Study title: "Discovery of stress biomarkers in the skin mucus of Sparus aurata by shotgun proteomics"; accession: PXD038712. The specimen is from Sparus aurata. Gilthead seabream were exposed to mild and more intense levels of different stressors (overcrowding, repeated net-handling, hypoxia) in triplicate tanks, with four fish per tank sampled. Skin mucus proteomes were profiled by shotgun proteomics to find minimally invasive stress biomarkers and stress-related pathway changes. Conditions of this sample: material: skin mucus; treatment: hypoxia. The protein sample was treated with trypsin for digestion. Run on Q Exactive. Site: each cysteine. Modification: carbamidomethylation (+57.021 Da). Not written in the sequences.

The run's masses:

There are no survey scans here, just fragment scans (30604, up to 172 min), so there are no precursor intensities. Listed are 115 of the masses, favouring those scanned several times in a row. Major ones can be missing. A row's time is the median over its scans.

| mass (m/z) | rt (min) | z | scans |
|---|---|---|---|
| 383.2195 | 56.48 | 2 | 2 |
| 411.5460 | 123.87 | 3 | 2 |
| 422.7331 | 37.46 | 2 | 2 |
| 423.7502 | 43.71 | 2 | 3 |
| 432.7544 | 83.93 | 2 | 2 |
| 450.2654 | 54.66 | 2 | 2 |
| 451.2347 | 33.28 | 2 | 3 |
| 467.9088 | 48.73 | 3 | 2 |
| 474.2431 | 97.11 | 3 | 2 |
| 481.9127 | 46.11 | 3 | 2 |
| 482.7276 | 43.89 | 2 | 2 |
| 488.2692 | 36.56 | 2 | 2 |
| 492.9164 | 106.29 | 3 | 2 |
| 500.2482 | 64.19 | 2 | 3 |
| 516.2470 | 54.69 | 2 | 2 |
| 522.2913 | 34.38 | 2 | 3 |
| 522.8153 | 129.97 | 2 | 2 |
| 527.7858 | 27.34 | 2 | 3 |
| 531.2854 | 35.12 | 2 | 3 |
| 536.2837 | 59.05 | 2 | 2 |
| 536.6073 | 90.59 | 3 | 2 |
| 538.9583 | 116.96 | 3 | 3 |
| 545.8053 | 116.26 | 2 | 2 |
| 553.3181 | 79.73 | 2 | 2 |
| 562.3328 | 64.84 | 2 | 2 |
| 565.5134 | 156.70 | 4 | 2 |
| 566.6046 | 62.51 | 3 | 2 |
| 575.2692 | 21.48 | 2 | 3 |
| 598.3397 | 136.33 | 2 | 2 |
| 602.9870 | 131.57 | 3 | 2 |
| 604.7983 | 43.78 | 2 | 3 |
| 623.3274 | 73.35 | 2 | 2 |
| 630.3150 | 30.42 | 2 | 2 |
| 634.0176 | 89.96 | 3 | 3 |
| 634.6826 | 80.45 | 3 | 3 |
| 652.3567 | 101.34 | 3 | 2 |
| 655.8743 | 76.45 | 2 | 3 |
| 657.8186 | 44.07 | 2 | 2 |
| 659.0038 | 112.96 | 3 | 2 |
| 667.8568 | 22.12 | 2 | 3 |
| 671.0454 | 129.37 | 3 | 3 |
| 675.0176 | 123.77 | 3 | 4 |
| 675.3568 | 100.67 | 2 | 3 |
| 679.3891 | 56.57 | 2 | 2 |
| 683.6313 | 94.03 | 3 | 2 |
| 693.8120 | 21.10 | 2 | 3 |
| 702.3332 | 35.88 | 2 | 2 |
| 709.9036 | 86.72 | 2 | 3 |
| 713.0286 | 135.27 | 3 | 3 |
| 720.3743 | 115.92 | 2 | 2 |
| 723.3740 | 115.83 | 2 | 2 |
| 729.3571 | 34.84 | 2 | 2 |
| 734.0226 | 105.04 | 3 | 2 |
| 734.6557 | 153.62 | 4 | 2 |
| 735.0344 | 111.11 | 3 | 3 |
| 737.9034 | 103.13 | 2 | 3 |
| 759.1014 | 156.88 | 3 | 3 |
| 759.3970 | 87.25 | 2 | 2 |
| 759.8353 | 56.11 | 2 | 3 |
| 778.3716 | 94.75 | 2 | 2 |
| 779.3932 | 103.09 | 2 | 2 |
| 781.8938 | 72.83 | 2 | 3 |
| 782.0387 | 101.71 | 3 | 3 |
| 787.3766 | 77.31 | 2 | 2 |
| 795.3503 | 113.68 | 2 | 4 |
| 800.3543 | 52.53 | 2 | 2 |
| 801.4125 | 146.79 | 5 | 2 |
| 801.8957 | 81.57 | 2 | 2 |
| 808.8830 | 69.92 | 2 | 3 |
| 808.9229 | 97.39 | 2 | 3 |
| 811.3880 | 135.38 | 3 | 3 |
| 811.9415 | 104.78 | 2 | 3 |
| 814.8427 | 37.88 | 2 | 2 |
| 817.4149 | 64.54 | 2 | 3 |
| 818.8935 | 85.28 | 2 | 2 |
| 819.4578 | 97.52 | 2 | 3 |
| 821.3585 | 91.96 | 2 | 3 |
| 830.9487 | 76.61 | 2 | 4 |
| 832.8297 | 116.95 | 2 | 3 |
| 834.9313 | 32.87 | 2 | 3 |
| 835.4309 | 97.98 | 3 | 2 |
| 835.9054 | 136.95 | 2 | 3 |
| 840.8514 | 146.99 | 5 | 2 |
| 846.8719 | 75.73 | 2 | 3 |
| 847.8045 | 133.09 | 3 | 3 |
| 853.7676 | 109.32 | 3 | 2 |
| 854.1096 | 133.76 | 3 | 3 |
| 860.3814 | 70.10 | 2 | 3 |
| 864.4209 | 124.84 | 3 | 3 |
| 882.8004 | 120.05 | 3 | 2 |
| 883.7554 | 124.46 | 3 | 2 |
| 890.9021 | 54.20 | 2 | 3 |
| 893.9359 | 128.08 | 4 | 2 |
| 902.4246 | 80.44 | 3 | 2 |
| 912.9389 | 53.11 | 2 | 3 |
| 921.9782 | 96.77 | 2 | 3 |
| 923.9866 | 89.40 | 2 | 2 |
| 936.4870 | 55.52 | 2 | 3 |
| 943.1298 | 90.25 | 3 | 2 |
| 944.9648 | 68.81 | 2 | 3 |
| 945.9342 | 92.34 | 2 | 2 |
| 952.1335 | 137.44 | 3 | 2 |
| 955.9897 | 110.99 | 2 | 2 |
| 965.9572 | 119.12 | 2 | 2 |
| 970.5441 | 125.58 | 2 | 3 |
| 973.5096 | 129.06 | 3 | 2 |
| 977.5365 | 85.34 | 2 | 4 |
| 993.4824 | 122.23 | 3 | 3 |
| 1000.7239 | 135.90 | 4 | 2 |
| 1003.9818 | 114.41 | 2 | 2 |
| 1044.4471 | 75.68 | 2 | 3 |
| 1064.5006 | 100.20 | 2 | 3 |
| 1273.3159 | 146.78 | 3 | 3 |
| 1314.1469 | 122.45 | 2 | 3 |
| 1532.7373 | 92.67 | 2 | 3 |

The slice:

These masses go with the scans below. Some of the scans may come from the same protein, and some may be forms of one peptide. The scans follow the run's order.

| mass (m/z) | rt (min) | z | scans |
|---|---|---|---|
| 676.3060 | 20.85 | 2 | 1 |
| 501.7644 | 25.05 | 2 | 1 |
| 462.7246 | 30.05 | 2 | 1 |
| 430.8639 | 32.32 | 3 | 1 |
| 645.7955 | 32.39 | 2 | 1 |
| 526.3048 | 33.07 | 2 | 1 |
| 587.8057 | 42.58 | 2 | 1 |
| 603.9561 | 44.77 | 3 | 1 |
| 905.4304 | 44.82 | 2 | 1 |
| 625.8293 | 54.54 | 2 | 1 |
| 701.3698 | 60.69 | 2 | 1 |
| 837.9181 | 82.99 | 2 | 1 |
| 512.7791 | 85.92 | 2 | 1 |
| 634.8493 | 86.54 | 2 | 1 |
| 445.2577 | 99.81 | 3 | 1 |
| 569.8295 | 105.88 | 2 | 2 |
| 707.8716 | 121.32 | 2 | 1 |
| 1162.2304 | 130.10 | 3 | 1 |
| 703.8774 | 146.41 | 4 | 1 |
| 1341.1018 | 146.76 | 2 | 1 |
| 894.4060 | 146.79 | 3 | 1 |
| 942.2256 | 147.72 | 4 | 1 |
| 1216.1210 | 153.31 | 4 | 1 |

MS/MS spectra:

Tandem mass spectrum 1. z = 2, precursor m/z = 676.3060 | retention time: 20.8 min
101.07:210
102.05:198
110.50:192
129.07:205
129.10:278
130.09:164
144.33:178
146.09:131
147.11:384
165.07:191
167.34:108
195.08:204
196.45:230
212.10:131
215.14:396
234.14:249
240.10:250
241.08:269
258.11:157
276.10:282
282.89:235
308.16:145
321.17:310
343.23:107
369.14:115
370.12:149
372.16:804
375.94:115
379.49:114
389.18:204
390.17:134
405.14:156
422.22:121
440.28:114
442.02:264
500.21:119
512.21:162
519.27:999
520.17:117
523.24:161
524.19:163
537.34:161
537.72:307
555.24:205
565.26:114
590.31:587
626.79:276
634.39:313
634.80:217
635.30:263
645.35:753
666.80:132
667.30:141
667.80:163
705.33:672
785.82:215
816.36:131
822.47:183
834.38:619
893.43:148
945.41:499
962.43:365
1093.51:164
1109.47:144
Assignment: ELM(+15.99)QEDAPTSSK, probability 0.99
Assigned peaks:
101.07:210 = imm Q
102.05:198 = a1
110.50:192 = ?
129.07:205 = ?
129.10:278 = y1-18
130.09:164 = y1-17
144.33:178 = ?
146.09:131 = ?
147.11:384 = y1
165.07:191 = ?
167.34:108 = ?
195.08:204 = ?
196.45:230 = ?
212.10:131 = ?
215.14:396 = a2
234.14:249 = y2
240.10:250 = internal QE-18
241.08:269 = ?
258.11:157 = internal QE
276.10:282 = internal M(+15.99)Q
282.89:235 = ?
308.16:145 = ?
321.17:310 = y3
343.23:107 = ?
369.14:115 = ?
370.12:149 = ?
372.16:804 = b3-18
375.94:115 = ?
379.49:114 = ?
389.18:204 = internal LM(+15.99)Q
390.17:134 = b3
405.14:156 = internal M(+15.99)QE
422.22:121 = y4
440.28:114 = ?
442.02:264 = ?
500.21:119 = b4-18
512.21:162 = ?
519.27:999 = y5
520.17:117 = internal M(+15.99)QED
523.24:161 = y10-64(2+)
524.19:163 = ?
537.34:161 = ?
537.72:307 = ?
555.24:205 = y10(2+)
565.26:114 = ?
590.31:587 = y6
626.79:276 = ?
634.39:313 = ?
634.80:217 = ?
635.30:263 = ?
645.35:753 = ?
666.80:132 = ?
667.30:141 = precursor-18(2+)
667.80:163 = precursor-18(2+) 13C
705.33:672 = y7
785.82:215 = ?
816.36:131 = ?
822.47:183 = ?
834.38:619 = y8
893.43:148 = ?
945.41:499 = y9-17
962.43:365 = y9
1093.51:164 = ?
1109.47:144 = y10

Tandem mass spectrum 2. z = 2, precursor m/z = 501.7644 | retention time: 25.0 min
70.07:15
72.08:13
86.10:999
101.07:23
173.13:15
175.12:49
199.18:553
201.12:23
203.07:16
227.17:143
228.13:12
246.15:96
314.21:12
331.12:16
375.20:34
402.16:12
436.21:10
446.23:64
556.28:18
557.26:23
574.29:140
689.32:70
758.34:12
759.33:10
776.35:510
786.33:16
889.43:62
Assignment: LLSDQAEAR, probability 0.99
Assigned peaks:
70.07:15 = ?
72.08:13 = ?
86.10:999 = imm L/I
101.07:23 = imm Q
173.13:15 = internal LS-28
175.12:49 = y1
199.18:553 = a2
201.12:23 = internal LS
203.07:16 = internal SD
227.17:143 = b2
228.13:12 = ?
246.15:96 = y2
314.21:12 = b3
331.12:16 = internal SDQ
375.20:34 = y3
402.16:12 = internal SDQA
436.21:10 = y8-18(2+)
446.23:64 = y4
556.28:18 = y5-18
557.26:23 = y5-17
574.29:140 = y5
689.32:70 = y6
758.34:12 = y7-18
759.33:10 = y7-17
776.35:510 = y7
786.33:16 = ?
889.43:62 = y8

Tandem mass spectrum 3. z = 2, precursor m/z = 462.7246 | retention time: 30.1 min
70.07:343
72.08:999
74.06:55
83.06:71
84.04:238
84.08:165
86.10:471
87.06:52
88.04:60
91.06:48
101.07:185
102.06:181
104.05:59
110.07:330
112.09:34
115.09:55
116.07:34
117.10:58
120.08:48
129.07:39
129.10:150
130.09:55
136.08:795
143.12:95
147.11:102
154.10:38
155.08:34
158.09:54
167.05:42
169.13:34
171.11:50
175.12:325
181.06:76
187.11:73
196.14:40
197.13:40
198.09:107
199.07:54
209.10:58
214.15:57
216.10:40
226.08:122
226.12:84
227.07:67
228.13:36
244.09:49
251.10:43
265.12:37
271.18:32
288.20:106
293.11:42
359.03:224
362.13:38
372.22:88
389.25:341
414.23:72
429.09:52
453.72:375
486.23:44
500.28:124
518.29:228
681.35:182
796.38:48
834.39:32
Assignment: QDYETLR, probability 0.99
Assigned peaks:
70.07:343 = ?
72.08:999 = ?
74.06:55 = imm T
83.06:71 = ?
84.04:238 = imm E-18
84.08:165 = ?
86.10:471 = imm L/I
87.06:52 = ?
88.04:60 = imm D
91.06:48 = ?
101.07:185 = a1
102.06:181 = imm E
104.05:59 = ?
110.07:330 = ?
112.09:34 = imm R-17
115.09:55 = ?
116.07:34 = ?
117.10:58 = ?
120.08:48 = ?
129.07:39 = ?
129.10:150 = ?
130.09:55 = ?
136.08:795 = imm Y
143.12:95 = ?
147.11:102 = ?
154.10:38 = ?
155.08:34 = ?
158.09:54 = y1-17
167.05:42 = ?
169.13:34 = ?
171.11:50 = ?
175.12:325 = y1
181.06:76 = ?
187.11:73 = ?
196.14:40 = ?
197.13:40 = ?
198.09:107 = ?
199.07:54 = ?
209.10:58 = ?
214.15:57 = ?
216.10:40 = a2
226.08:122 = b2-18
226.12:84 = ?
227.07:67 = b2-17
228.13:36 = ?
244.09:49 = b2
251.10:43 = ?
265.12:37 = internal YE-28
271.18:32 = y2-17
288.20:106 = y2
293.11:42 = internal YE
359.03:224 = ?
362.13:38 = ?
372.22:88 = y3-17
389.25:341 = y3
414.23:72 = ?
429.09:52 = ?
453.72:375 = precursor-18(2+)
486.23:44 = ?
500.28:124 = y4-18
518.29:228 = y4
681.35:182 = y5
796.38:48 = y6
834.39:32 = ?

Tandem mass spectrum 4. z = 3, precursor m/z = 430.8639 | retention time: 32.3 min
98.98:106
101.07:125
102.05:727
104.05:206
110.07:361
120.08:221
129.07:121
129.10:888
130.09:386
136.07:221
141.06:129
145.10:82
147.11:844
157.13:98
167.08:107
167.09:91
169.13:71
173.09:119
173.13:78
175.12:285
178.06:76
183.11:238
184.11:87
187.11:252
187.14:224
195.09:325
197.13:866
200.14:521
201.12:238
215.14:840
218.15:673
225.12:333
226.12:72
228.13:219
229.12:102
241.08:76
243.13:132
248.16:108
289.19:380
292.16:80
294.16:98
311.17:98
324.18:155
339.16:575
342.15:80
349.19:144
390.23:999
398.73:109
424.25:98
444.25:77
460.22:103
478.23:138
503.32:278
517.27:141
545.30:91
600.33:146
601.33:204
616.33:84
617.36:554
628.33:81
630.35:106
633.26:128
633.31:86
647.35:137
Assignment: VGHFNEEEMAK, probability 0.99
Assigned peaks:
98.98:106 = ?
101.07:125 = ?
102.05:727 = imm E
104.05:206 = imm M
110.07:361 = imm H
120.08:221 = imm F
129.07:121 = ?
129.10:888 = a2
130.09:386 = y1-17
136.07:221 = ?
141.06:129 = ?
145.10:82 = ?
147.11:844 = y1
157.13:98 = ?
167.08:107 = ?
167.09:91 = ?
169.13:71 = ?
173.09:119 = ?
173.13:78 = ?
175.12:285 = ?
178.06:76 = ?
183.11:238 = ?
184.11:87 = ?
187.11:252 = ?
187.14:224 = ?
195.09:325 = ?
197.13:866 = ?
200.14:521 = y2-18
201.12:238 = y2-17
215.14:840 = ?
218.15:673 = y2
225.12:333 = ?
226.12:72 = ?
228.13:219 = ?
229.12:102 = ?
241.08:76 = ?
243.13:132 = ?
248.16:108 = ?
289.19:380 = ?
292.16:80 = ?
294.16:98 = b3
311.17:98 = ?
324.18:155 = ?
339.16:575 = ?
342.15:80 = internal GHF
349.19:144 = y3
390.23:999 = ?
398.73:109 = ?
424.25:98 = ?
444.25:77 = ?
460.22:103 = y4-18
478.23:138 = y4
503.32:278 = ?
517.27:141 = ?
545.30:91 = ?
600.33:146 = ?
601.33:204 = ?
616.33:84 = ?
617.36:554 = ?
628.33:81 = ?
630.35:106 = ?
633.26:128 = ?
633.31:86 = ?
647.35:137 = ?
Apparently also in the isolation window: ELNITAAK/2 at m/z 430.25, with b2 243.13, y3 289.19, y4 390.23, y5 503.32, y6 617.36

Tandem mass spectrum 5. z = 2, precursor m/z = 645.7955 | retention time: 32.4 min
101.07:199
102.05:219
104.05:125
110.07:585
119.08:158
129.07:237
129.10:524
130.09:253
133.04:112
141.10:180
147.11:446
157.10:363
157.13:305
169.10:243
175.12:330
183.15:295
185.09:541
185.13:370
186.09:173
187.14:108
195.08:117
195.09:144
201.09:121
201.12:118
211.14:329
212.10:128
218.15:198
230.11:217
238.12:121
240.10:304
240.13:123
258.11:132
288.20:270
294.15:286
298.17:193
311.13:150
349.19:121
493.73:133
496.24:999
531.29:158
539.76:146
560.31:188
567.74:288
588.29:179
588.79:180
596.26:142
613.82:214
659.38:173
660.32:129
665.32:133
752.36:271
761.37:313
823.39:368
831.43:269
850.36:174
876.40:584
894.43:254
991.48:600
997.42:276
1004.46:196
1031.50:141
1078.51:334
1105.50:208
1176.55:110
The same neutral mass as scan 4, in a different charge state and at about the same time. Recurring here: that scan's b3, y1, y2 and y3.
Assignment: VGHFNEEEMAK, probability 0.99
Assigned peaks:
101.07:199 = ?
102.05:219 = imm E
104.05:125 = imm M
110.07:585 = imm H
119.08:158 = ?
129.07:237 = ?
129.10:524 = a2
130.09:253 = y1-17
133.04:112 = ?
141.10:180 = ?
147.11:446 = y1
157.10:363 = b2
157.13:305 = ?
169.10:243 = ?
175.12:330 = ?
183.15:295 = ?
185.09:541 = ?
185.13:370 = ?
186.09:173 = ?
187.14:108 = ?
195.08:117 = ?
195.09:144 = ?
201.09:121 = ?
201.12:118 = y2-17
211.14:329 = ?
212.10:128 = ?
218.15:198 = y2
230.11:217 = ?
238.12:121 = ?
240.10:304 = ?
240.13:123 = ?
258.11:132 = ?
288.20:270 = ?
294.15:286 = b3
298.17:193 = ?
311.13:150 = ?
349.19:121 = y3
493.73:133 = ?
496.24:999 = ?
531.29:158 = ?
539.76:146 = ?
560.31:188 = ?
567.74:288 = y9(2+)
588.29:179 = ?
588.79:180 = ?
596.26:142 = y10(2+)
613.82:214 = ?
659.38:173 = ?
660.32:129 = ?
665.32:133 = ?
752.36:271 = ?
761.37:313 = ?
823.39:368 = ?
831.43:269 = ?
850.36:174 = y7
876.40:584 = ?
894.43:254 = ?
991.48:600 = ?
997.42:276 = y8
1004.46:196 = ?
1031.50:141 = ?
1078.51:334 = ?
1105.50:208 = ?
1176.55:110 = ?

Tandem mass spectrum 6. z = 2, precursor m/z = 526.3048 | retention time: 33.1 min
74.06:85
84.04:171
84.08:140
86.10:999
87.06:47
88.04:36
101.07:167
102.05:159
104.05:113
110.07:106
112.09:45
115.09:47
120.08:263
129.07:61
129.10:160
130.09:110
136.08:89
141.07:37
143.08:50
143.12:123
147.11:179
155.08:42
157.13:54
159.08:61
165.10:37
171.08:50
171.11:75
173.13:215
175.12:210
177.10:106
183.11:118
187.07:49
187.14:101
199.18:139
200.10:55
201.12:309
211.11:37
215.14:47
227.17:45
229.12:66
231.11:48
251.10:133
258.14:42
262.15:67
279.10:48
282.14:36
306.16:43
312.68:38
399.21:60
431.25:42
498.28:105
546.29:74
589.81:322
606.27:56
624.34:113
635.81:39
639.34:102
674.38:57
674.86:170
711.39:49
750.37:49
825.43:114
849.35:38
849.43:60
Assignment: ILNNVVSHR, probability 0.98
Assigned peaks:
74.06:85 = ?
84.04:171 = ?
84.08:140 = ?
86.10:999 = imm L/I
87.06:47 = imm N
88.04:36 = ?
101.07:167 = ?
102.05:159 = ?
104.05:113 = ?
110.07:106 = imm H
112.09:45 = imm R-17
115.09:47 = ?
120.08:263 = ?
129.07:61 = ?
129.10:160 = ?
130.09:110 = ?
136.08:89 = ?
141.07:37 = ?
143.08:50 = ?
143.12:123 = ?
147.11:179 = ?
155.08:42 = ?
157.13:54 = ?
159.08:61 = ?
165.10:37 = ?
171.08:50 = ?
171.11:75 = ?
173.13:215 = ?
175.12:210 = y1
177.10:106 = ?
183.11:118 = ?
187.07:49 = ?
187.14:101 = ?
199.18:139 = a2
200.10:55 = ?
201.12:309 = ?
211.11:37 = ?
215.14:47 = ?
227.17:45 = b2
229.12:66 = ?
231.11:48 = ?
251.10:133 = ?
258.14:42 = ?
262.15:67 = ?
279.10:48 = ?
282.14:36 = ?
306.16:43 = ?
312.68:38 = ?
399.21:60 = y3
431.25:42 = ?
498.28:105 = y4
546.29:74 = ?
589.81:322 = ?
606.27:56 = ?
624.34:113 = ?
635.81:39 = ?
639.34:102 = ?
674.38:57 = ?
674.86:170 = ?
711.39:49 = y6
750.37:49 = ?
825.43:114 = y7
849.35:38 = ?
849.43:60 = ?

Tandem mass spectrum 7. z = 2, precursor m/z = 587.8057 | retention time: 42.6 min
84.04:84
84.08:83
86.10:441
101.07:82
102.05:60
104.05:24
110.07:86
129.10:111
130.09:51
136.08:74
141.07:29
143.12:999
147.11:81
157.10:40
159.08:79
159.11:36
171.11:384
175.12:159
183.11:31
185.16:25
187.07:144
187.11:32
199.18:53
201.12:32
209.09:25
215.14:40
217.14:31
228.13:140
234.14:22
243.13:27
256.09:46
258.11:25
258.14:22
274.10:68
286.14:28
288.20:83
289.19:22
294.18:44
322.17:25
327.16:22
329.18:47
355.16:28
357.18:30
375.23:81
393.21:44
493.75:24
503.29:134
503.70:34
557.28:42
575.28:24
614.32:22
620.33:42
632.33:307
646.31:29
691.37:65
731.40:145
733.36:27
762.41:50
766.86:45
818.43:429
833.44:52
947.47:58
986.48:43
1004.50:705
Assignment: AVGESVEQSLR, probability 0.99
Assigned peaks:
84.04:84 = imm E-18
84.08:83 = ?
86.10:441 = imm L/I
101.07:82 = imm Q
102.05:60 = imm E
104.05:24 = ?
110.07:86 = ?
129.10:111 = internal VG-28
130.09:51 = ?
136.08:74 = ?
141.07:29 = ?
143.12:999 = a2
147.11:81 = ?
157.10:40 = internal VG
159.08:79 = internal GE-28
159.11:36 = internal SV-28
171.11:384 = b2
175.12:159 = y1
183.11:31 = internal SL-18
185.16:25 = ?
187.07:144 = internal GE
187.11:32 = internal SV
199.18:53 = ?
201.12:32 = internal SL
209.09:25 = ?
215.14:40 = ?
217.14:31 = ?
228.13:140 = b3
234.14:22 = ?
243.13:27 = ?
256.09:46 = internal GES-18
258.11:25 = internal EQ
258.14:22 = ?
274.10:68 = internal GES
286.14:28 = internal VGE
288.20:83 = y2
289.19:22 = ?
294.18:44 = ?
322.17:25 = ?
327.16:22 = ?
329.18:47 = a4
355.16:28 = ?
357.18:30 = b4
375.23:81 = y3
393.21:44 = ?
493.75:24 = y9-18(2+)
503.29:134 = y4
503.70:34 = ?
557.28:42 = ?
575.28:24 = ?
614.32:22 = y5-18
620.33:42 = ?
632.33:307 = y5
646.31:29 = ?
691.37:65 = ?
731.40:145 = y6
733.36:27 = ?
762.41:50 = ?
766.86:45 = ?
818.43:429 = y7
833.44:52 = ?
947.47:58 = y8
986.48:43 = y9-18
1004.50:705 = y9

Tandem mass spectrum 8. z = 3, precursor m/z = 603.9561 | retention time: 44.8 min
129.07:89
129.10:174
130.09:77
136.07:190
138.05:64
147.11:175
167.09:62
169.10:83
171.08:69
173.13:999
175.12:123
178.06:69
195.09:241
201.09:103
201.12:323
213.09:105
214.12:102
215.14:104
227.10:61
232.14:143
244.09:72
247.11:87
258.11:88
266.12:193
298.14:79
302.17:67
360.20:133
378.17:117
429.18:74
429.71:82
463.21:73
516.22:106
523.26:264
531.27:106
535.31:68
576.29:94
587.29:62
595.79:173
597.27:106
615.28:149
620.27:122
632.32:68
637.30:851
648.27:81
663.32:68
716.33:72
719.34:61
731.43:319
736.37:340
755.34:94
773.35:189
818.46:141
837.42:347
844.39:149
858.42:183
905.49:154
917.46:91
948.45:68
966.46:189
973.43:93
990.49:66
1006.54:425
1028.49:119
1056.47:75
Assignment: GHAYSVTGAETVNYQGR, probability 0.99
Assigned peaks:
129.07:89 = internal GA
129.10:174 = ?
130.09:77 = ?
136.07:190 = imm Y
138.05:64 = ?
147.11:175 = ?
167.09:62 = a2
169.10:83 = ?
171.08:69 = ?
173.13:999 = internal VT-28
175.12:123 = y1
178.06:69 = ?
195.09:241 = b2
201.09:103 = internal AE
201.12:323 = internal VT
213.09:105 = ?
214.12:102 = internal VN
215.14:104 = ?
227.10:61 = ?
232.14:143 = y2
244.09:72 = ?
247.11:87 = ?
258.11:88 = internal GAE
266.12:193 = b3
298.14:79 = ?
302.17:67 = ?
360.20:133 = y3
378.17:117 = b8-18(2+)
429.18:74 = b4
429.71:82 = ?
463.21:73 = ?
516.22:106 = b5
523.26:264 = y4
531.27:106 = ?
535.31:68 = ?
576.29:94 = ?
587.29:62 = a6
595.79:173 = ?
597.27:106 = b6-18
615.28:149 = b6
620.27:122 = y5-17
632.32:68 = ?
637.30:851 = y5
648.27:81 = ?
663.32:68 = ?
716.33:72 = b7
719.34:61 = y6-17
731.43:319 = ?
736.37:340 = y6
755.34:94 = b8-18
773.35:189 = b8
818.46:141 = ?
837.42:347 = y7
844.39:149 = b9
858.42:183 = ?
905.49:154 = ?
917.46:91 = ?
948.45:68 = y8-18
966.46:189 = y8
973.43:93 = b10
990.49:66 = ?
1006.54:425 = ?
1028.49:119 = ?
1056.47:75 = b11-18

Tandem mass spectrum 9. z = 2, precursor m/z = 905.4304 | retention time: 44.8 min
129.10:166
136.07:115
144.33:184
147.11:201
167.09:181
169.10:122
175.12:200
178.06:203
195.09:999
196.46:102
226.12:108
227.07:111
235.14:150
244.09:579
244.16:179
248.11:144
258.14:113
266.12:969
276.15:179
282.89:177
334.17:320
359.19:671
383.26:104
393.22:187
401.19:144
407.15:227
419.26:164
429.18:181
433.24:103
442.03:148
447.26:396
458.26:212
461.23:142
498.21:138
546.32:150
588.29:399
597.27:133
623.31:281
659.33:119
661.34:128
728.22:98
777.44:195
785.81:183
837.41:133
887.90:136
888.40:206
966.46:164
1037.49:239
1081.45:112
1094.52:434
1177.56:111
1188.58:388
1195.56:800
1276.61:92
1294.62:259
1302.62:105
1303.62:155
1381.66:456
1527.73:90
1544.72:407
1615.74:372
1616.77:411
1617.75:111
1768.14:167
The same neutral mass as scan 8, in a different charge state and at about the same time. Recurring here: scan 8's b2, b3, b4, y1, y7 and y8.
Assignment: GHAYSVTGAETVNYQGR, probability 0.99
Assigned peaks:
129.10:166 = ?
136.07:115 = imm Y
144.33:184 = ?
147.11:201 = ?
167.09:181 = a2
169.10:122 = ?
175.12:200 = y1
178.06:203 = ?
195.09:999 = b2
196.46:102 = ?
226.12:108 = ?
227.07:111 = ?
235.14:150 = ?
244.09:579 = ?
244.16:179 = ?
248.11:144 = b3-18
258.14:113 = internal VTG
266.12:969 = b3
276.15:179 = ?
282.89:177 = ?
334.17:320 = ?
359.19:671 = ?
383.26:104 = ?
393.22:187 = ?
401.19:144 = a4
407.15:227 = ?
419.26:164 = ?
429.18:181 = b4
433.24:103 = ?
442.03:148 = ?
447.26:396 = ?
458.26:212 = ?
461.23:142 = ?
498.21:138 = b5-18
546.32:150 = ?
588.29:399 = ?
597.27:133 = b6-18
623.31:281 = ?
659.33:119 = ?
661.34:128 = ?
728.22:98 = ?
777.44:195 = ?
785.81:183 = ?
837.41:133 = y7
887.90:136 = ?
888.40:206 = ?
966.46:164 = y8
1037.49:239 = y9
1081.45:112 = ?
1094.52:434 = y10
1177.56:111 = y11-18
1188.58:388 = ?
1195.56:800 = y11
1276.61:92 = y12-18
1294.62:259 = y12
1302.62:105 = ?
1303.62:155 = ?
1381.66:456 = y13
1527.73:90 = ?
1544.72:407 = y14
1615.74:372 = y15
1616.77:411 = ?
1617.75:111 = ?
1768.14:167 = ?

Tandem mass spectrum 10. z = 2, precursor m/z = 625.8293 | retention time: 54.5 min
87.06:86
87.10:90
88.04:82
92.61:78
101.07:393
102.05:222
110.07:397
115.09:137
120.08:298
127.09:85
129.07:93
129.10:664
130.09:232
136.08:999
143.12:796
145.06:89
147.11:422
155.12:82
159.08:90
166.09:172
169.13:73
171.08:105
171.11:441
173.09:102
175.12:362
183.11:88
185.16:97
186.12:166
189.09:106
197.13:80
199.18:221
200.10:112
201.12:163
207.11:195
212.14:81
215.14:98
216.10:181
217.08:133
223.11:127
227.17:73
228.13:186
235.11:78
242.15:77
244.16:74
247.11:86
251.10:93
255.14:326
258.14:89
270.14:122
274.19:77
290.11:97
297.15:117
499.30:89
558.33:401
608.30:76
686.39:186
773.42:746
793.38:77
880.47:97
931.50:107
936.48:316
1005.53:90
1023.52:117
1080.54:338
Assignment: GLGSYSQGNLVR, probability 0.99
Assigned peaks:
87.06:86 = imm N
87.10:90 = ?
88.04:82 = ?
92.61:78 = ?
101.07:393 = imm Q
102.05:222 = ?
110.07:397 = ?
115.09:137 = ?
120.08:298 = ?
127.09:85 = ?
129.07:93 = ?
129.10:664 = ?
130.09:232 = ?
136.08:999 = imm Y
143.12:796 = a2
145.06:89 = internal GS
147.11:422 = ?
155.12:82 = ?
159.08:90 = ?
166.09:172 = ?
169.13:73 = ?
171.08:105 = ?
171.11:441 = b2
173.09:102 = ?
175.12:362 = y1
183.11:88 = ?
185.16:97 = ?
186.12:166 = ?
189.09:106 = ?
197.13:80 = ?
199.18:221 = ?
200.10:112 = ?
201.12:163 = ?
207.11:195 = ?
212.14:81 = ?
215.14:98 = ?
216.10:181 = internal SQ
217.08:133 = ?
223.11:127 = internal SY-28
227.17:73 = ?
228.13:186 = b3
235.11:78 = ?
242.15:77 = ?
244.16:74 = ?
247.11:86 = ?
251.10:93 = internal SY
255.14:326 = ?
258.14:89 = internal LGS
270.14:122 = ?
274.19:77 = y2
290.11:97 = ?
297.15:117 = b4-18
499.30:89 = ?
558.33:401 = y5
608.30:76 = ?
686.39:186 = y6
773.42:746 = y7
793.38:77 = ?
880.47:97 = ?
931.50:107 = ?
936.48:316 = y8
1005.53:90 = ?
1023.52:117 = y9
1080.54:338 = y10

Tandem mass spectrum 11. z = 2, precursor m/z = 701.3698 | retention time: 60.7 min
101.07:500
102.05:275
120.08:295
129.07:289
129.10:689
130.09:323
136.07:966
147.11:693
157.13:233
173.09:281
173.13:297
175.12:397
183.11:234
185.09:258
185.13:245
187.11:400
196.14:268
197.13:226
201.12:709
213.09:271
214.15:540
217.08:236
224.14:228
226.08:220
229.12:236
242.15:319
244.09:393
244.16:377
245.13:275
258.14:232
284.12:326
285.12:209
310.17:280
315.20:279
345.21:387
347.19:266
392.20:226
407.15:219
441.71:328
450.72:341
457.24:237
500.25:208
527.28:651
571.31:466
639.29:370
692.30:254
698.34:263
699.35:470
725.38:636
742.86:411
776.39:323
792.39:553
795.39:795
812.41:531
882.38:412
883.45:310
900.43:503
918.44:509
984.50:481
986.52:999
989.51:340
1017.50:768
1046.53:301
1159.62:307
Assignment: LSGSAPLSLDSAQR, probability 0.90
Assigned peaks:
101.07:500 = imm Q
102.05:275 = ?
120.08:295 = ?
129.07:289 = ?
129.10:689 = ?
130.09:323 = ?
136.07:966 = ?
147.11:693 = ?
157.13:233 = ?
173.09:281 = ?
173.13:297 = a2
175.12:397 = y1
183.11:234 = b2-18
185.09:258 = ?
185.13:245 = ?
187.11:400 = ?
196.14:268 = ?
197.13:226 = ?
201.12:709 = b2
213.09:271 = ?
214.15:540 = ?
217.08:236 = ?
224.14:228 = ?
226.08:220 = ?
229.12:236 = ?
242.15:319 = ?
244.09:393 = ?
244.16:377 = ?
245.13:275 = ?
258.14:232 = b3
284.12:326 = ?
285.12:209 = ?
310.17:280 = ?
315.20:279 = ?
345.21:387 = ?
347.19:266 = ?
392.20:226 = ?
407.15:219 = ?
441.71:328 = ?
450.72:341 = ?
457.24:237 = ?
500.25:208 = ?
527.28:651 = ?
571.31:466 = ?
639.29:370 = ?
692.30:254 = ?
698.34:263 = ?
699.35:470 = ?
725.38:636 = ?
742.86:411 = ?
776.39:323 = y7
792.39:553 = ?
795.39:795 = ?
812.41:531 = ?
882.38:412 = ?
883.45:310 = ?
900.43:503 = ?
918.44:509 = ?
984.50:481 = ?
986.52:999 = y9
989.51:340 = ?
1017.50:768 = ?
1046.53:301 = ?
1159.62:307 = ?
Apparently also in the isolation window: TARPFGGGSSVVTASPTPDAPK/3 at m/z 700.70, with y1 147.11, b2 173.09, y2 244.16, y3 315.20, y5 527.28, y7 725.38, y8 812.41, y9 883.45, b10 918.44, y10 984.50, b11 1017.50

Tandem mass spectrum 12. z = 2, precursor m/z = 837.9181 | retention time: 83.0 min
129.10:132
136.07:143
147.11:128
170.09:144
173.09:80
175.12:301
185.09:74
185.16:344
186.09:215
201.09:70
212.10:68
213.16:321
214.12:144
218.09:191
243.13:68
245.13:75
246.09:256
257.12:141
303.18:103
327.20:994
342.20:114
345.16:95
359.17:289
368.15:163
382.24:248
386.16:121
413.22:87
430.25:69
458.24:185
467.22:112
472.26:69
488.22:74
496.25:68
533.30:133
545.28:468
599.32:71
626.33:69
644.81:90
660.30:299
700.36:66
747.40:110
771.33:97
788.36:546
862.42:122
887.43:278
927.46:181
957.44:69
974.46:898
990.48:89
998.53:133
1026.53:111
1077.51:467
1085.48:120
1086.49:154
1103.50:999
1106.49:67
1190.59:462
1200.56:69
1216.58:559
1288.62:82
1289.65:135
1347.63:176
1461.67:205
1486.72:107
Assignment: EAGQVLSQDVDSLSAR, probability 0.99
Assigned peaks:
129.10:132 = ?
136.07:143 = ?
147.11:128 = ?
170.09:144 = ?
173.09:80 = a2
175.12:301 = y1
185.09:74 = ?
185.16:344 = ?
186.09:215 = ?
201.09:70 = b2
212.10:68 = ?
213.16:321 = ?
214.12:144 = ?
218.09:191 = ?
243.13:68 = ?
245.13:75 = ?
246.09:256 = ?
257.12:141 = ?
303.18:103 = ?
327.20:994 = ?
342.20:114 = ?
345.16:95 = ?
359.17:289 = ?
368.15:163 = b4-18
382.24:248 = ?
386.16:121 = b4
413.22:87 = ?
430.25:69 = ?
458.24:185 = ?
467.22:112 = b5-18
472.26:69 = ?
488.22:74 = ?
496.25:68 = ?
533.30:133 = y5
545.28:468 = ?
599.32:71 = ?
626.33:69 = ?
644.81:90 = ?
660.30:299 = ?
700.36:66 = y13-18(2+)
747.40:110 = y7
771.33:97 = ?
788.36:546 = ?
862.42:122 = y8
887.43:278 = ?
927.46:181 = ?
957.44:69 = ?
974.46:898 = ?
990.48:89 = y9
998.53:133 = ?
1026.53:111 = ?
1077.51:467 = y10
1085.48:120 = ?
1086.49:154 = ?
1103.50:999 = ?
1106.49:67 = ?
1190.59:462 = y11
1200.56:69 = ?
1216.58:559 = ?
1288.62:82 = ?
1289.65:135 = y12
1347.63:176 = ?
1461.67:205 = ?
1486.72:107 = ?
Apparently also in the isolation window: LVNMLESVQDNQQR/2 at m/z 837.42, with b2 213.16, y2 303.18, b3 327.20, b4 458.24, y4 545.28, y5 660.30, y6 788.36, y7 887.43, y8 974.46, y9 1103.50, y10 1216.58, y11 1347.63, y12 1461.67

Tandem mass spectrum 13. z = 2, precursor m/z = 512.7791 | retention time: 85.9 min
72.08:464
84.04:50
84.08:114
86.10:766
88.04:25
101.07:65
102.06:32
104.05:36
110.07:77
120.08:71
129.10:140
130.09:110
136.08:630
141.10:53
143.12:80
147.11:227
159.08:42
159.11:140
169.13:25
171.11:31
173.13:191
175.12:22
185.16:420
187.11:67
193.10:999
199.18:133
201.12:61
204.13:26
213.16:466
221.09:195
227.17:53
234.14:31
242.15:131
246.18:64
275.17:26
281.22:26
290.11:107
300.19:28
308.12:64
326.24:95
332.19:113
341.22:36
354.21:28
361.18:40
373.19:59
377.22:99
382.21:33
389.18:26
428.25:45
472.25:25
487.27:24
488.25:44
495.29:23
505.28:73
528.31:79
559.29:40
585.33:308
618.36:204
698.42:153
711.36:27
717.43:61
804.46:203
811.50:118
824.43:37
Assignment: GYSVLQMVK, probability 0.99
Assigned peaks:
72.08:464 = imm V
84.04:50 = imm Q-17
84.08:114 = imm K-17
86.10:766 = imm L/I
88.04:25 = ?
101.07:65 = imm Q
102.06:32 = ?
104.05:36 = imm M
110.07:77 = ?
120.08:71 = ?
129.10:140 = y1-18
130.09:110 = y1-17
136.08:630 = imm Y
141.10:53 = ?
143.12:80 = ?
147.11:227 = y1
159.08:42 = ?
159.11:140 = internal SV-28
169.13:25 = ?
171.11:31 = ?
173.13:191 = ?
175.12:22 = ?
185.16:420 = ?
187.11:67 = internal SV
193.10:999 = a2
199.18:133 = ?
201.12:61 = ?
204.13:26 = ?
213.16:466 = ?
221.09:195 = b2
227.17:53 = ?
234.14:31 = ?
242.15:131 = internal LQ
246.18:64 = y2
275.17:26 = ?
281.22:26 = ?
290.11:107 = b3-18
300.19:28 = internal SVL
308.12:64 = b3
326.24:95 = ?
332.19:113 = ?
341.22:36 = internal VLQ
354.21:28 = ?
361.18:40 = ?
373.19:59 = internal LQM
377.22:99 = y3
382.21:33 = ?
389.18:26 = b4-18
428.25:45 = internal SVLQ
472.25:25 = internal VLQM
487.27:24 = y4-18
488.25:44 = y4-17
495.29:23 = ?
505.28:73 = y4
528.31:79 = ?
559.29:40 = ?
585.33:308 = ?
618.36:204 = y5
698.42:153 = ?
711.36:27 = ?
717.43:61 = y6
804.46:203 = y7
811.50:118 = ?
824.43:37 = ?
Apparently also in the isolation window: VLLIGPVGAGK/2 at m/z 512.33, with y2 204.13, b2 213.16, y3 275.17, b3 326.24, y4 332.19, y6 528.31, y7 585.33, y8 698.42, y9 811.50

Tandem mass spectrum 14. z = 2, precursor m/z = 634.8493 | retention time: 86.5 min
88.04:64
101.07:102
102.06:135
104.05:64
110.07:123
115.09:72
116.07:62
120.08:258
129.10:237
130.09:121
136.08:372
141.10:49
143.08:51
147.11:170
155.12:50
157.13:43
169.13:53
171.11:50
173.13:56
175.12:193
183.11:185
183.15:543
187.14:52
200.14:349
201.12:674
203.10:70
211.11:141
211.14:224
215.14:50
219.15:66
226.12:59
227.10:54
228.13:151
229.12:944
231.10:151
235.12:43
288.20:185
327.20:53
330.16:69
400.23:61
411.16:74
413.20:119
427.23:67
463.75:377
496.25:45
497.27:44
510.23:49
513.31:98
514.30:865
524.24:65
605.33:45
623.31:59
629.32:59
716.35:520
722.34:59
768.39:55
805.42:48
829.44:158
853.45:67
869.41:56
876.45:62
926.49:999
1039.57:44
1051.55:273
Assignment: EVIPISDPELR via the M+1 peak, probability 0.99
Assigned peaks:
88.04:64 = imm D
101.07:102 = ?
102.06:135 = a1
104.05:64 = ?
110.07:123 = ?
115.09:72 = ?
116.07:62 = ?
120.08:258 = ?
129.10:237 = ?
130.09:121 = ?
136.08:372 = ?
141.10:49 = ?
143.08:51 = ?
147.11:170 = ?
155.12:50 = ?
157.13:43 = ?
169.13:53 = ?
171.11:50 = ?
173.13:56 = ?
175.12:193 = y1
183.11:185 = ?
183.15:543 = internal IP-28
187.14:52 = ?
200.14:349 = ?
201.12:674 = a2
203.10:70 = ?
211.11:141 = b2-18
211.14:224 = internal IP
215.14:50 = ?
219.15:66 = ?
226.12:59 = ?
227.10:54 = internal PE
228.13:151 = ?
229.12:944 = b2
231.10:151 = ?
235.12:43 = ?
288.20:185 = y2
327.20:53 = ?
330.16:69 = ?
400.23:61 = ?
411.16:74 = ?
413.20:119 = internal PISD
427.23:67 = ?
463.75:377 = y8(2+)
496.25:45 = ?
497.27:44 = y4-17
510.23:49 = ?
513.31:98 = ?
514.30:865 = y4
524.24:65 = ?
605.33:45 = ?
623.31:59 = ?
629.32:59 = y5
716.35:520 = y6
722.34:59 = ?
768.39:55 = ?
805.42:48 = ?
829.44:158 = y7
853.45:67 = ?
869.41:56 = ?
876.45:62 = ?
926.49:999 = y8
1039.57:44 = y9
1051.55:273 = ?

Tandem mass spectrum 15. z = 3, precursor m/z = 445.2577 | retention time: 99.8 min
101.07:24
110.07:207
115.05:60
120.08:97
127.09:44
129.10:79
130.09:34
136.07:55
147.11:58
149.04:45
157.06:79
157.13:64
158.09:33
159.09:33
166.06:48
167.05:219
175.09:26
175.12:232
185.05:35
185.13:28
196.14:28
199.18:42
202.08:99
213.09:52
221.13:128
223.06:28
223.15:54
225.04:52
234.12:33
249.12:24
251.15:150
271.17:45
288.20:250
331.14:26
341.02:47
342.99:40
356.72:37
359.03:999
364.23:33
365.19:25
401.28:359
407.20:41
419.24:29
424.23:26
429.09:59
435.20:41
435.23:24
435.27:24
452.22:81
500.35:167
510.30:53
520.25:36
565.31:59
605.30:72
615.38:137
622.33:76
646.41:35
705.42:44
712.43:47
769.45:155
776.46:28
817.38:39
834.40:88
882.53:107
Assignment: SNIHLGPDVLLR, probability 0.99
Assigned peaks:
101.07:24 = ?
110.07:207 = imm H
115.05:60 = ?
120.08:97 = ?
127.09:44 = ?
129.10:79 = ?
130.09:34 = ?
136.07:55 = ?
147.11:58 = ?
149.04:45 = ?
157.06:79 = ?
157.13:64 = ?
158.09:33 = y1-17
159.09:33 = ?
166.06:48 = ?
167.05:219 = ?
175.09:26 = ?
175.12:232 = y1
185.05:35 = b2-17
185.13:28 = ?
196.14:28 = ?
199.18:42 = ?
202.08:99 = b2
213.09:52 = internal PD
221.13:128 = ?
223.06:28 = ?
223.15:54 = internal IH-28
225.04:52 = ?
234.12:33 = ?
249.12:24 = ?
251.15:150 = internal IH
271.17:45 = y2-17
288.20:250 = y2
331.14:26 = ?
341.02:47 = ?
342.99:40 = ?
356.72:37 = y6(2+)
359.03:999 = ?
364.23:33 = internal IHL
365.19:25 = internal NIH
401.28:359 = y3
407.20:41 = ?
419.24:29 = ?
424.23:26 = a4
429.09:59 = ?
435.20:41 = b4-17
435.23:24 = ?
435.27:24 = ?
452.22:81 = b4
500.35:167 = y4
510.30:53 = y9(2+)
520.25:36 = ?
565.31:59 = b5
605.30:72 = b6-17
615.38:137 = y5
622.33:76 = b6
646.41:35 = ?
705.42:44 = ?
712.43:47 = y6
769.45:155 = y7
776.46:28 = ?
817.38:39 = b8-17
834.40:88 = b8
882.53:107 = y8

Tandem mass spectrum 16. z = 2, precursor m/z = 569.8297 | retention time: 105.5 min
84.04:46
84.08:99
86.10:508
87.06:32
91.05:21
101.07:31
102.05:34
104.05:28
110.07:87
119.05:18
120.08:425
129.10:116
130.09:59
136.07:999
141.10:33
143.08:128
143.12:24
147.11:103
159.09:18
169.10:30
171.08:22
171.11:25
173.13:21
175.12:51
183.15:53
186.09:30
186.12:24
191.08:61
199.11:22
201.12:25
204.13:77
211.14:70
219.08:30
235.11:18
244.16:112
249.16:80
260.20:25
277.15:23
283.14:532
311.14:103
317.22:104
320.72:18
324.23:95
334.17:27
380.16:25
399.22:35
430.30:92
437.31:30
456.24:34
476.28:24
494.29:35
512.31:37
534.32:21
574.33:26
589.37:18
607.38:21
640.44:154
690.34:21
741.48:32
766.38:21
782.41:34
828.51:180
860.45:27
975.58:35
Assignment: APAHLFEIIK, probability 0.50
Assigned peaks:
84.04:46 = imm E-18
84.08:99 = imm K-17
86.10:508 = imm L/I
87.06:32 = ?
91.05:21 = ?
101.07:31 = ?
102.05:34 = imm E
104.05:28 = ?
110.07:87 = imm H
119.05:18 = ?
120.08:425 = imm F
129.10:116 = y1-18
130.09:59 = y1-17
136.07:999 = ?
141.10:33 = a2
143.08:128 = ?
143.12:24 = ?
147.11:103 = y1
159.09:18 = ?
169.10:30 = b2
171.08:22 = ?
171.11:25 = ?
173.13:21 = ?
175.12:51 = ?
183.15:53 = ?
186.09:30 = ?
186.12:24 = ?
191.08:61 = ?
199.11:22 = ?
201.12:25 = ?
204.13:77 = ?
211.14:70 = ?
219.08:30 = ?
235.11:18 = ?
244.16:112 = ?
249.16:80 = ?
260.20:25 = y2
277.15:23 = ?
283.14:532 = ?
311.14:103 = ?
317.22:104 = ?
320.72:18 = ?
324.23:95 = ?
334.17:27 = ?
380.16:25 = ?
399.22:35 = ?
430.30:92 = ?
437.31:30 = ?
456.24:34 = ?
476.28:24 = ?
494.29:35 = ?
512.31:37 = ?
534.32:21 = y9(2+)
574.33:26 = ?
589.37:18 = ?
607.38:21 = ?
640.44:154 = ?
690.34:21 = ?
741.48:32 = ?
766.38:21 = b7
782.41:34 = ?
828.51:180 = ?
860.45:27 = ?
975.58:35 = ?
Apparently also in the isolation window: IYGISFPDPK/2 at m/z 568.80, with y2 244.16, b2 277.15, b3 334.17, y4 456.24, y6 690.34, y8 860.45

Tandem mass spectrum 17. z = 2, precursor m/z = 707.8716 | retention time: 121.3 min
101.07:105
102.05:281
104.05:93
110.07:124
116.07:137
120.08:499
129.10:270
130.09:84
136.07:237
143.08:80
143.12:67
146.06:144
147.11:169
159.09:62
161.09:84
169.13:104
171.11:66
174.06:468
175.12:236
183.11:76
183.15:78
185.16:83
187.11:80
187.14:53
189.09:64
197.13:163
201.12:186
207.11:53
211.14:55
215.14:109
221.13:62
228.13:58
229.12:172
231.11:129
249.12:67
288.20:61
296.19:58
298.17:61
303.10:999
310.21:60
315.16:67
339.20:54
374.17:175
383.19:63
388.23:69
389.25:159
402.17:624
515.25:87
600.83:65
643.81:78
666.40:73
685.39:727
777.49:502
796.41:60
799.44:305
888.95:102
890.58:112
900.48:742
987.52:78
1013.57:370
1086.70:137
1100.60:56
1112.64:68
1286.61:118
Assignment: (+42.01)-MEVITNPTVNVR, probability 0.99
Assigned peaks:
101.07:105 = ?
102.05:281 = imm E
104.05:93 = imm M
110.07:124 = ?
116.07:137 = ?
120.08:499 = ?
129.10:270 = ?
130.09:84 = ?
136.07:237 = ?
143.08:80 = ?
143.12:67 = ?
146.06:144 = a1
147.11:169 = ?
159.09:62 = ?
161.09:84 = ?
169.13:104 = ?
171.11:66 = ?
174.06:468 = b1
175.12:236 = y1
183.11:76 = internal TV-18
183.15:78 = ?
185.16:83 = ?
187.11:80 = ?
187.14:53 = internal IT-28
189.09:64 = ?
197.13:163 = internal IT-18
201.12:186 = internal TV
207.11:53 = ?
211.14:55 = ?
215.14:109 = internal IT
221.13:62 = ?
228.13:58 = ?
229.12:172 = internal EV
231.11:129 = ?
249.12:67 = ?
288.20:61 = ?
296.19:58 = ?
298.17:61 = internal PTV
303.10:999 = b2
310.21:60 = ?
315.16:67 = internal TVN
339.20:54 = ?
374.17:175 = a3
383.19:63 = ?
388.23:69 = y3
389.25:159 = ?
402.17:624 = b3
515.25:87 = b4
600.83:65 = ?
643.81:78 = ?
666.40:73 = ?
685.39:727 = y6
777.49:502 = ?
796.41:60 = ?
799.44:305 = y7
888.95:102 = ?
890.58:112 = ?
900.48:742 = y8
987.52:78 = ?
1013.57:370 = y9
1086.70:137 = ?
1100.60:56 = ?
1112.64:68 = y10
1286.61:118 = ?

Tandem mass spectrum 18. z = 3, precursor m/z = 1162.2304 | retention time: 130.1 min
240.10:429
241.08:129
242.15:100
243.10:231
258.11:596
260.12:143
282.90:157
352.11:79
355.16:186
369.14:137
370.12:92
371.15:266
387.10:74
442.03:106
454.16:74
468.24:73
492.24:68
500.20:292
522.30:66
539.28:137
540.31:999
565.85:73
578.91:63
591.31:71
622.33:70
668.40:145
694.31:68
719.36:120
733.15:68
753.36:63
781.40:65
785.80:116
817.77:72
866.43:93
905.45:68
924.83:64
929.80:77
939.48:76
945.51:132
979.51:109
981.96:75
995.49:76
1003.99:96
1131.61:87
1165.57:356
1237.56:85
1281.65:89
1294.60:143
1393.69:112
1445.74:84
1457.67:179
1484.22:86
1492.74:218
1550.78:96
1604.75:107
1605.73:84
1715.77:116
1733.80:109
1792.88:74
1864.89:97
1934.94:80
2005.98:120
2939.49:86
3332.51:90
Assignment: no confident match

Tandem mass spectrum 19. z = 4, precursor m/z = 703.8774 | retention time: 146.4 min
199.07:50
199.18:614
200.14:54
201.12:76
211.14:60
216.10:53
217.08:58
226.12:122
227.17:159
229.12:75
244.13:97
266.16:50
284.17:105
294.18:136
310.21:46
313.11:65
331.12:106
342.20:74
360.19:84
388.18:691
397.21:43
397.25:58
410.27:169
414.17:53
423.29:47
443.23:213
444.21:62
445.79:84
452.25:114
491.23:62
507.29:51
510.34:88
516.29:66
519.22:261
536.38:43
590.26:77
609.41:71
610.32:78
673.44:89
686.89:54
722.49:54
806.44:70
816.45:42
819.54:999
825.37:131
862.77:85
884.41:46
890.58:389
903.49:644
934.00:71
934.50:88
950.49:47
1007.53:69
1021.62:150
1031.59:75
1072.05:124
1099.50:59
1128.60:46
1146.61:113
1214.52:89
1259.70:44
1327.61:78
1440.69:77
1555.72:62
Assignment: LLDTNIEFHELDLLDKPGLENVFK, probability 0.99
Assigned peaks:
199.07:50 = ?
199.18:614 = a2
200.14:54 = ?
201.12:76 = ?
211.14:60 = ?
216.10:53 = ?
217.08:58 = ?
226.12:122 = ?
227.17:159 = b2
229.12:75 = ?
244.13:97 = ?
266.16:50 = ?
284.17:105 = ?
294.18:136 = y2
310.21:46 = ?
313.11:65 = internal DTN-18
331.12:106 = internal DTN
342.20:74 = b3
360.19:84 = ?
388.18:691 = ?
397.21:43 = internal PGLE
397.25:58 = ?
410.27:169 = ?
414.17:53 = internal EFH
423.29:47 = ?
443.23:213 = ?
444.21:62 = internal LDTN
445.79:84 = ?
452.25:114 = y8(2+)
491.23:62 = ?
507.29:51 = y4
510.34:88 = ?
516.29:66 = y9(2+)
519.22:261 = ?
536.38:43 = ?
590.26:77 = ?
609.41:71 = ?
610.32:78 = internal PGLENV
673.44:89 = ?
686.89:54 = y12(2+)
722.49:54 = ?
806.44:70 = y7
816.45:42 = ?
819.54:999 = ?
825.37:131 = ?
862.77:85 = y22(3+)
884.41:46 = ?
890.58:389 = ?
903.49:644 = y8
934.00:71 = y16(2+)
934.50:88 = y16(2+) 13C
950.49:47 = ?
1007.53:69 = y17(2+)
1021.62:150 = ?
1031.59:75 = y9
1072.05:124 = y18(2+)
1099.50:59 = ?
1128.60:46 = y19(2+)
1146.61:113 = y10
1214.52:89 = ?
1259.70:44 = y11
1327.61:78 = ?
1440.69:77 = b12
1555.72:62 = ?

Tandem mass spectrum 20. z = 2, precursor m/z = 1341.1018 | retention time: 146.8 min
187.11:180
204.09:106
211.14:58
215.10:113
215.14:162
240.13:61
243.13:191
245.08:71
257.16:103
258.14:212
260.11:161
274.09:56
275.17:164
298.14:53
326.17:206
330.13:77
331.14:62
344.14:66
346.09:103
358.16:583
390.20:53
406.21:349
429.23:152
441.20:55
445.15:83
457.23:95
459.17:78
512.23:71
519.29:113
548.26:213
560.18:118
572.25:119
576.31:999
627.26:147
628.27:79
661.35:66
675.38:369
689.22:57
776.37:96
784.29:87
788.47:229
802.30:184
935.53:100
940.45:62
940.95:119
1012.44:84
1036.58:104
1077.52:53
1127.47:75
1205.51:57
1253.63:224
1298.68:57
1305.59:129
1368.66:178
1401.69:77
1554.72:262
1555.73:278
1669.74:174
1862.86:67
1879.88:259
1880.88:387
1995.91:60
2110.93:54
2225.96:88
Assignment: LEDVDDDPLDGEDGCTFLVGLMQK, probability 0.99
Assigned peaks:
187.11:180 = internal DV-28
204.09:106 = ?
211.14:58 = internal PL
215.10:113 = internal DV
215.14:162 = a2
240.13:61 = ?
243.13:191 = b2
245.08:71 = internal ED
257.16:103 = y2-18
258.14:212 = y2-17
260.11:161 = internal MQ
274.09:56 = ?
275.17:164 = y2
298.14:53 = ?
326.17:206 = internal DPL
330.13:77 = internal DVD
331.14:62 = ?
344.14:66 = internal EDV
346.09:103 = internal DDD
358.16:583 = b3
390.20:53 = ?
406.21:349 = y3
429.23:152 = a4
441.20:55 = internal DDPL
445.15:83 = internal DVDD
457.23:95 = b4
459.17:78 = internal EDVD
512.23:71 = internal PLDGE
519.29:113 = y4
548.26:213 = ?
560.18:118 = ?
572.25:119 = b5
576.31:999 = y5
627.26:147 = internal PLDGED
628.27:79 = ?
661.35:66 = ?
675.38:369 = y6
689.22:57 = ?
776.37:96 = ?
784.29:87 = b7-18
788.47:229 = y7
802.30:184 = b7
935.53:100 = y8
940.45:62 = y17(2+)
940.95:119 = y17(2+) 13C
1012.44:84 = b9
1036.58:104 = y9
1077.52:53 = ?
1127.47:75 = b10
1205.51:57 = ?
1253.63:224 = y11
1298.68:57 = ?
1305.59:129 = ?
1368.66:178 = y12
1401.69:77 = ?
1554.72:262 = y14
1555.73:278 = y14 13C
1669.74:174 = y15
1862.86:67 = y17-17
1879.88:259 = y17
1880.88:387 = y17 13C
1995.91:60 = ?
2110.93:54 = ?
2225.96:88 = ?

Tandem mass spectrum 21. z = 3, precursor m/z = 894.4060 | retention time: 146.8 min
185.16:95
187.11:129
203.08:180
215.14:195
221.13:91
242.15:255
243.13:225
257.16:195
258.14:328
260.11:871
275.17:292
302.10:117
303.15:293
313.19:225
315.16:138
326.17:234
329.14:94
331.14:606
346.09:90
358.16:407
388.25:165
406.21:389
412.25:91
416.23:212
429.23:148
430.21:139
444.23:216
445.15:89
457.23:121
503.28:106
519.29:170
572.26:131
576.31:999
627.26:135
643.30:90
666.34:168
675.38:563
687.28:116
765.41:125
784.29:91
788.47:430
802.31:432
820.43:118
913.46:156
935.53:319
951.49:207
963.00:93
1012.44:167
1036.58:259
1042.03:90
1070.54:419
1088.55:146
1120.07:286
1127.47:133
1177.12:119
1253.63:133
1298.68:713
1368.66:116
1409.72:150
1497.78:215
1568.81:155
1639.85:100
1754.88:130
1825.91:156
Same neutral mass as scan 20, in a different charge state and at about the same time. The peaks in common include scan 20's y4, y5, y6, y7, y8, y9, y11 and y12.
Assignment: LEDVDDDPLDGEDGCTFLVGLMQK, probability 0.99
Assigned peaks:
185.16:95 = ?
187.11:129 = ?
203.08:180 = ?
215.14:195 = a2
221.13:91 = ?
242.15:255 = ?
243.13:225 = b2
257.16:195 = y2-18
258.14:328 = y2-17
260.11:871 = ?
275.17:292 = y2
302.10:117 = internal DGE
303.15:293 = ?
313.19:225 = ?
315.16:138 = ?
326.17:234 = internal DPL
329.14:94 = ?
331.14:606 = ?
346.09:90 = internal DDD
358.16:407 = b3
388.25:165 = ?
406.21:389 = y3
412.25:91 = ?
416.23:212 = ?
429.23:148 = a4
430.21:139 = internal GLMQ
444.23:216 = ?
445.15:89 = internal DVDD
457.23:121 = b4
503.28:106 = ?
519.29:170 = y4
572.26:131 = b5
576.31:999 = y5
627.26:135 = internal PLDGED
643.30:90 = ?
666.34:168 = ?
675.38:563 = y6
687.28:116 = b6
765.41:125 = ?
784.29:91 = b7-18
788.47:430 = y7
802.31:432 = b7
820.43:118 = ?
913.46:156 = ?
935.53:319 = y8
951.49:207 = ?
963.00:93 = ?
1012.44:167 = b9
1036.58:259 = y9
1042.03:90 = ?
1070.54:419 = ?
1088.55:146 = ?
1120.07:286 = ?
1127.47:133 = b10
1177.12:119 = ?
1253.63:133 = y11
1298.68:713 = ?
1368.66:116 = y12
1409.72:150 = ?
1497.78:215 = ?
1568.81:155 = ?
1639.85:100 = ?
1754.88:130 = ?
1825.91:156 = ?
Apparently also in the isolation window: AMGAIVGSAVADAAAQPLHWVYDLQK/3 at m/z 894.80, with b2 203.08, b3 260.11, b4 331.14, y3 388.25, b5 444.23, y4 503.28, y5 666.34, y6 765.41, y7 951.49, y8 1088.55, y10 1298.68, y12 1497.78, y13 1568.81, y14 1639.85, y15 1754.88, y16 1825.91

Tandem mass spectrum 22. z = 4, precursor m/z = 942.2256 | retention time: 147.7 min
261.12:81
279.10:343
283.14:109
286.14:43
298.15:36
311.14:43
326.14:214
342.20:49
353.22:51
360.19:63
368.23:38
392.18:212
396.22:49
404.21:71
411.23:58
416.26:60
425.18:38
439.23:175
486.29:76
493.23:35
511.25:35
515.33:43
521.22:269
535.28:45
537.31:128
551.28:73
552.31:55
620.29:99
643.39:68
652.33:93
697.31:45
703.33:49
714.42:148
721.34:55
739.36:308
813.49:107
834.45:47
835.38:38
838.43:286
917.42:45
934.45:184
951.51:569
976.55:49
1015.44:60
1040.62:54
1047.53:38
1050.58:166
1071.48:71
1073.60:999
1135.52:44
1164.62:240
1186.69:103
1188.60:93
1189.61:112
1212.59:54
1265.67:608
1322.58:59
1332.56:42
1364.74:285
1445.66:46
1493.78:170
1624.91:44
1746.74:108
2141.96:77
Assignment: YFNPIGAHCSGQIGEDPQGIPNNLLPYVAQVAIGR, probability 0.90
Assigned peaks:
261.12:81 = ?
279.10:343 = ?
283.14:109 = a2
286.14:43 = ?
298.15:36 = ?
311.14:43 = b2
326.14:214 = internal PNN
342.20:49 = ?
353.22:51 = ?
360.19:63 = internal PYV
368.23:38 = ?
392.18:212 = ?
396.22:49 = internal PQGI
404.21:71 = ?
411.23:58 = ?
416.26:60 = y4
425.18:38 = b3
439.23:175 = internal IPNN
486.29:76 = ?
493.23:35 = ?
511.25:35 = ?
515.33:43 = y5
521.22:269 = ?
535.28:45 = ?
537.31:128 = y10(2+)
551.28:73 = ?
552.31:55 = internal PNNLL
620.29:99 = ?
643.39:68 = y6
652.33:93 = ?
697.31:45 = ?
703.33:49 = ?
714.42:148 = y7
721.34:55 = ?
739.36:308 = ?
813.49:107 = y8
834.45:47 = ?
835.38:38 = ?
838.43:286 = ?
917.42:45 = ?
934.45:184 = ?
951.51:569 = ?
976.55:49 = y9
1015.44:60 = ?
1040.62:54 = ?
1047.53:38 = ?
1050.58:166 = ?
1071.48:71 = b20(2+)
1073.60:999 = y10
1135.52:44 = ?
1164.62:240 = ?
1186.69:103 = y11
1188.60:93 = ?
1189.61:112 = ?
1212.59:54 = ?
1265.67:608 = ?
1322.58:59 = ?
1332.56:42 = b12
1364.74:285 = ?
1445.66:46 = b13
1493.78:170 = ?
1624.91:44 = y15
1746.74:108 = b16
2141.96:77 = b20

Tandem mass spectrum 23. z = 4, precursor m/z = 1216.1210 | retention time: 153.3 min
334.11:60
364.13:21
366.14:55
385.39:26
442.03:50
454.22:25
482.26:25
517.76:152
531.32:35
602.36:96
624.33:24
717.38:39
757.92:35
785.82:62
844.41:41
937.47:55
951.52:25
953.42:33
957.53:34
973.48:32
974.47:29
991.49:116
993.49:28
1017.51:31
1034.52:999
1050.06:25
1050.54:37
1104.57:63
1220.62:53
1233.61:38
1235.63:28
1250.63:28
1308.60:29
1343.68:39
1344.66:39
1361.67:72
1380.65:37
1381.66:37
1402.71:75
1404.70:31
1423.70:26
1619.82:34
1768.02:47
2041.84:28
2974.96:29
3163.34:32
Assignment: none found

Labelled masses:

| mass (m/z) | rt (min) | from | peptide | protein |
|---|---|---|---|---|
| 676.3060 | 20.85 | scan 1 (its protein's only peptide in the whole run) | ELM(+15.99)QEDAPTSSK | DIAPH1 (rests on one peptide) |
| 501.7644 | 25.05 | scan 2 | LLSDQAEAR | RPL19 |
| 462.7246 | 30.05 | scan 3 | QDYETLR | calpain-2 (A0A671YQ70) |
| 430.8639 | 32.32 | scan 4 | VGHFNEEEMAK | TBCB |
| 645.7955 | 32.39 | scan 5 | VGHFNEEEMAK | TBCB |
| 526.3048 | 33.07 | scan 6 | ILNNVVSHR | calpain-2 (A0A671YQ70) |
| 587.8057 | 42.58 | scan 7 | AVGESVEQSLR | GALE |
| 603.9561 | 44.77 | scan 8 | GHAYSVTGAETVNYQGR | calpain-2 (A0A671YQ70) |
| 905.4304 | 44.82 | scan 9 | GHAYSVTGAETVNYQGR | calpain-2 (A0A671YQ70) |
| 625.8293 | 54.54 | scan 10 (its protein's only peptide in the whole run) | GLGSYSQGNLVR | trex2 (rests on one peptide) |
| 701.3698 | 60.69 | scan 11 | LSGSAPLSLDSAQR | AARS2 |
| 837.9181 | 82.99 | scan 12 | EAGQVLSQDVDSLSAR | AARS2 |
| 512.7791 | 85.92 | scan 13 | GYSVLQMVK | GALE |
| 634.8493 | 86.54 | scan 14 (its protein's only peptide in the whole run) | EVIPISDPELR via the M+1 peak | PPP4R3A (rests on one peptide) |
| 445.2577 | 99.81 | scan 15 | SNIHLGPDVLLR | a variant or close relative of calpain-2 (A0A671YQ70) |
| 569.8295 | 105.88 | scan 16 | APAHLFEIIK (uncertain) | calpain-2 (A0A671YQ70), if the peptide is right |
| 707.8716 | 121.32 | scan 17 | (+42.01)-MEVITNPTVNVR | TBCB |
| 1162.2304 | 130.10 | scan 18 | unknown | - |
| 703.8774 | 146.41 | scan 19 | LLDTNIEFHELDLLDKPGLENVFK | GALE |
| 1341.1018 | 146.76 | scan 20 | LEDVDDDPLDGEDGCTFLVGLMQK | calpain-2 (A0A671YQ70) |
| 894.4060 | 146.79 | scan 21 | LEDVDDDPLDGEDGCTFLVGLMQK | calpain-2 (A0A671YQ70) |
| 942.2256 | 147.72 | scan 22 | YFNPIGAHCSGQIGEDPQGIPNNLLPYVAQVAIGR | GALE |
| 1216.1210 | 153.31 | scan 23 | unknown | - |

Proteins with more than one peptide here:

- Scans 3, 6, 8, 9, 15, 20 and 21: 5 peptides of calpain-2 (LOC115597148, A0A671YQ70) or of its close relatives. Scan 16 may belong here too.
- Scans 4, 5 and 17: 2 peptides of Tubulin folding cofactor B (TBCB, A0A671VWR8). These scans cover residues 1-12 and 128-138 of its 242 residues.
- Scans 7, 13, 19 and 22: 4 peptides of UDP-glucose 4-epimerase (GALE, A0A671YU19). These scans cover residues 55-78, 93-103, 185-219 and 274-282 of its 363 residues.
- Scans 11 and 12: 2 peptides of Alanine--tRNA ligase (AARS2, A0A671TFM2). These scans cover residues 819-848 of its 1016 residues.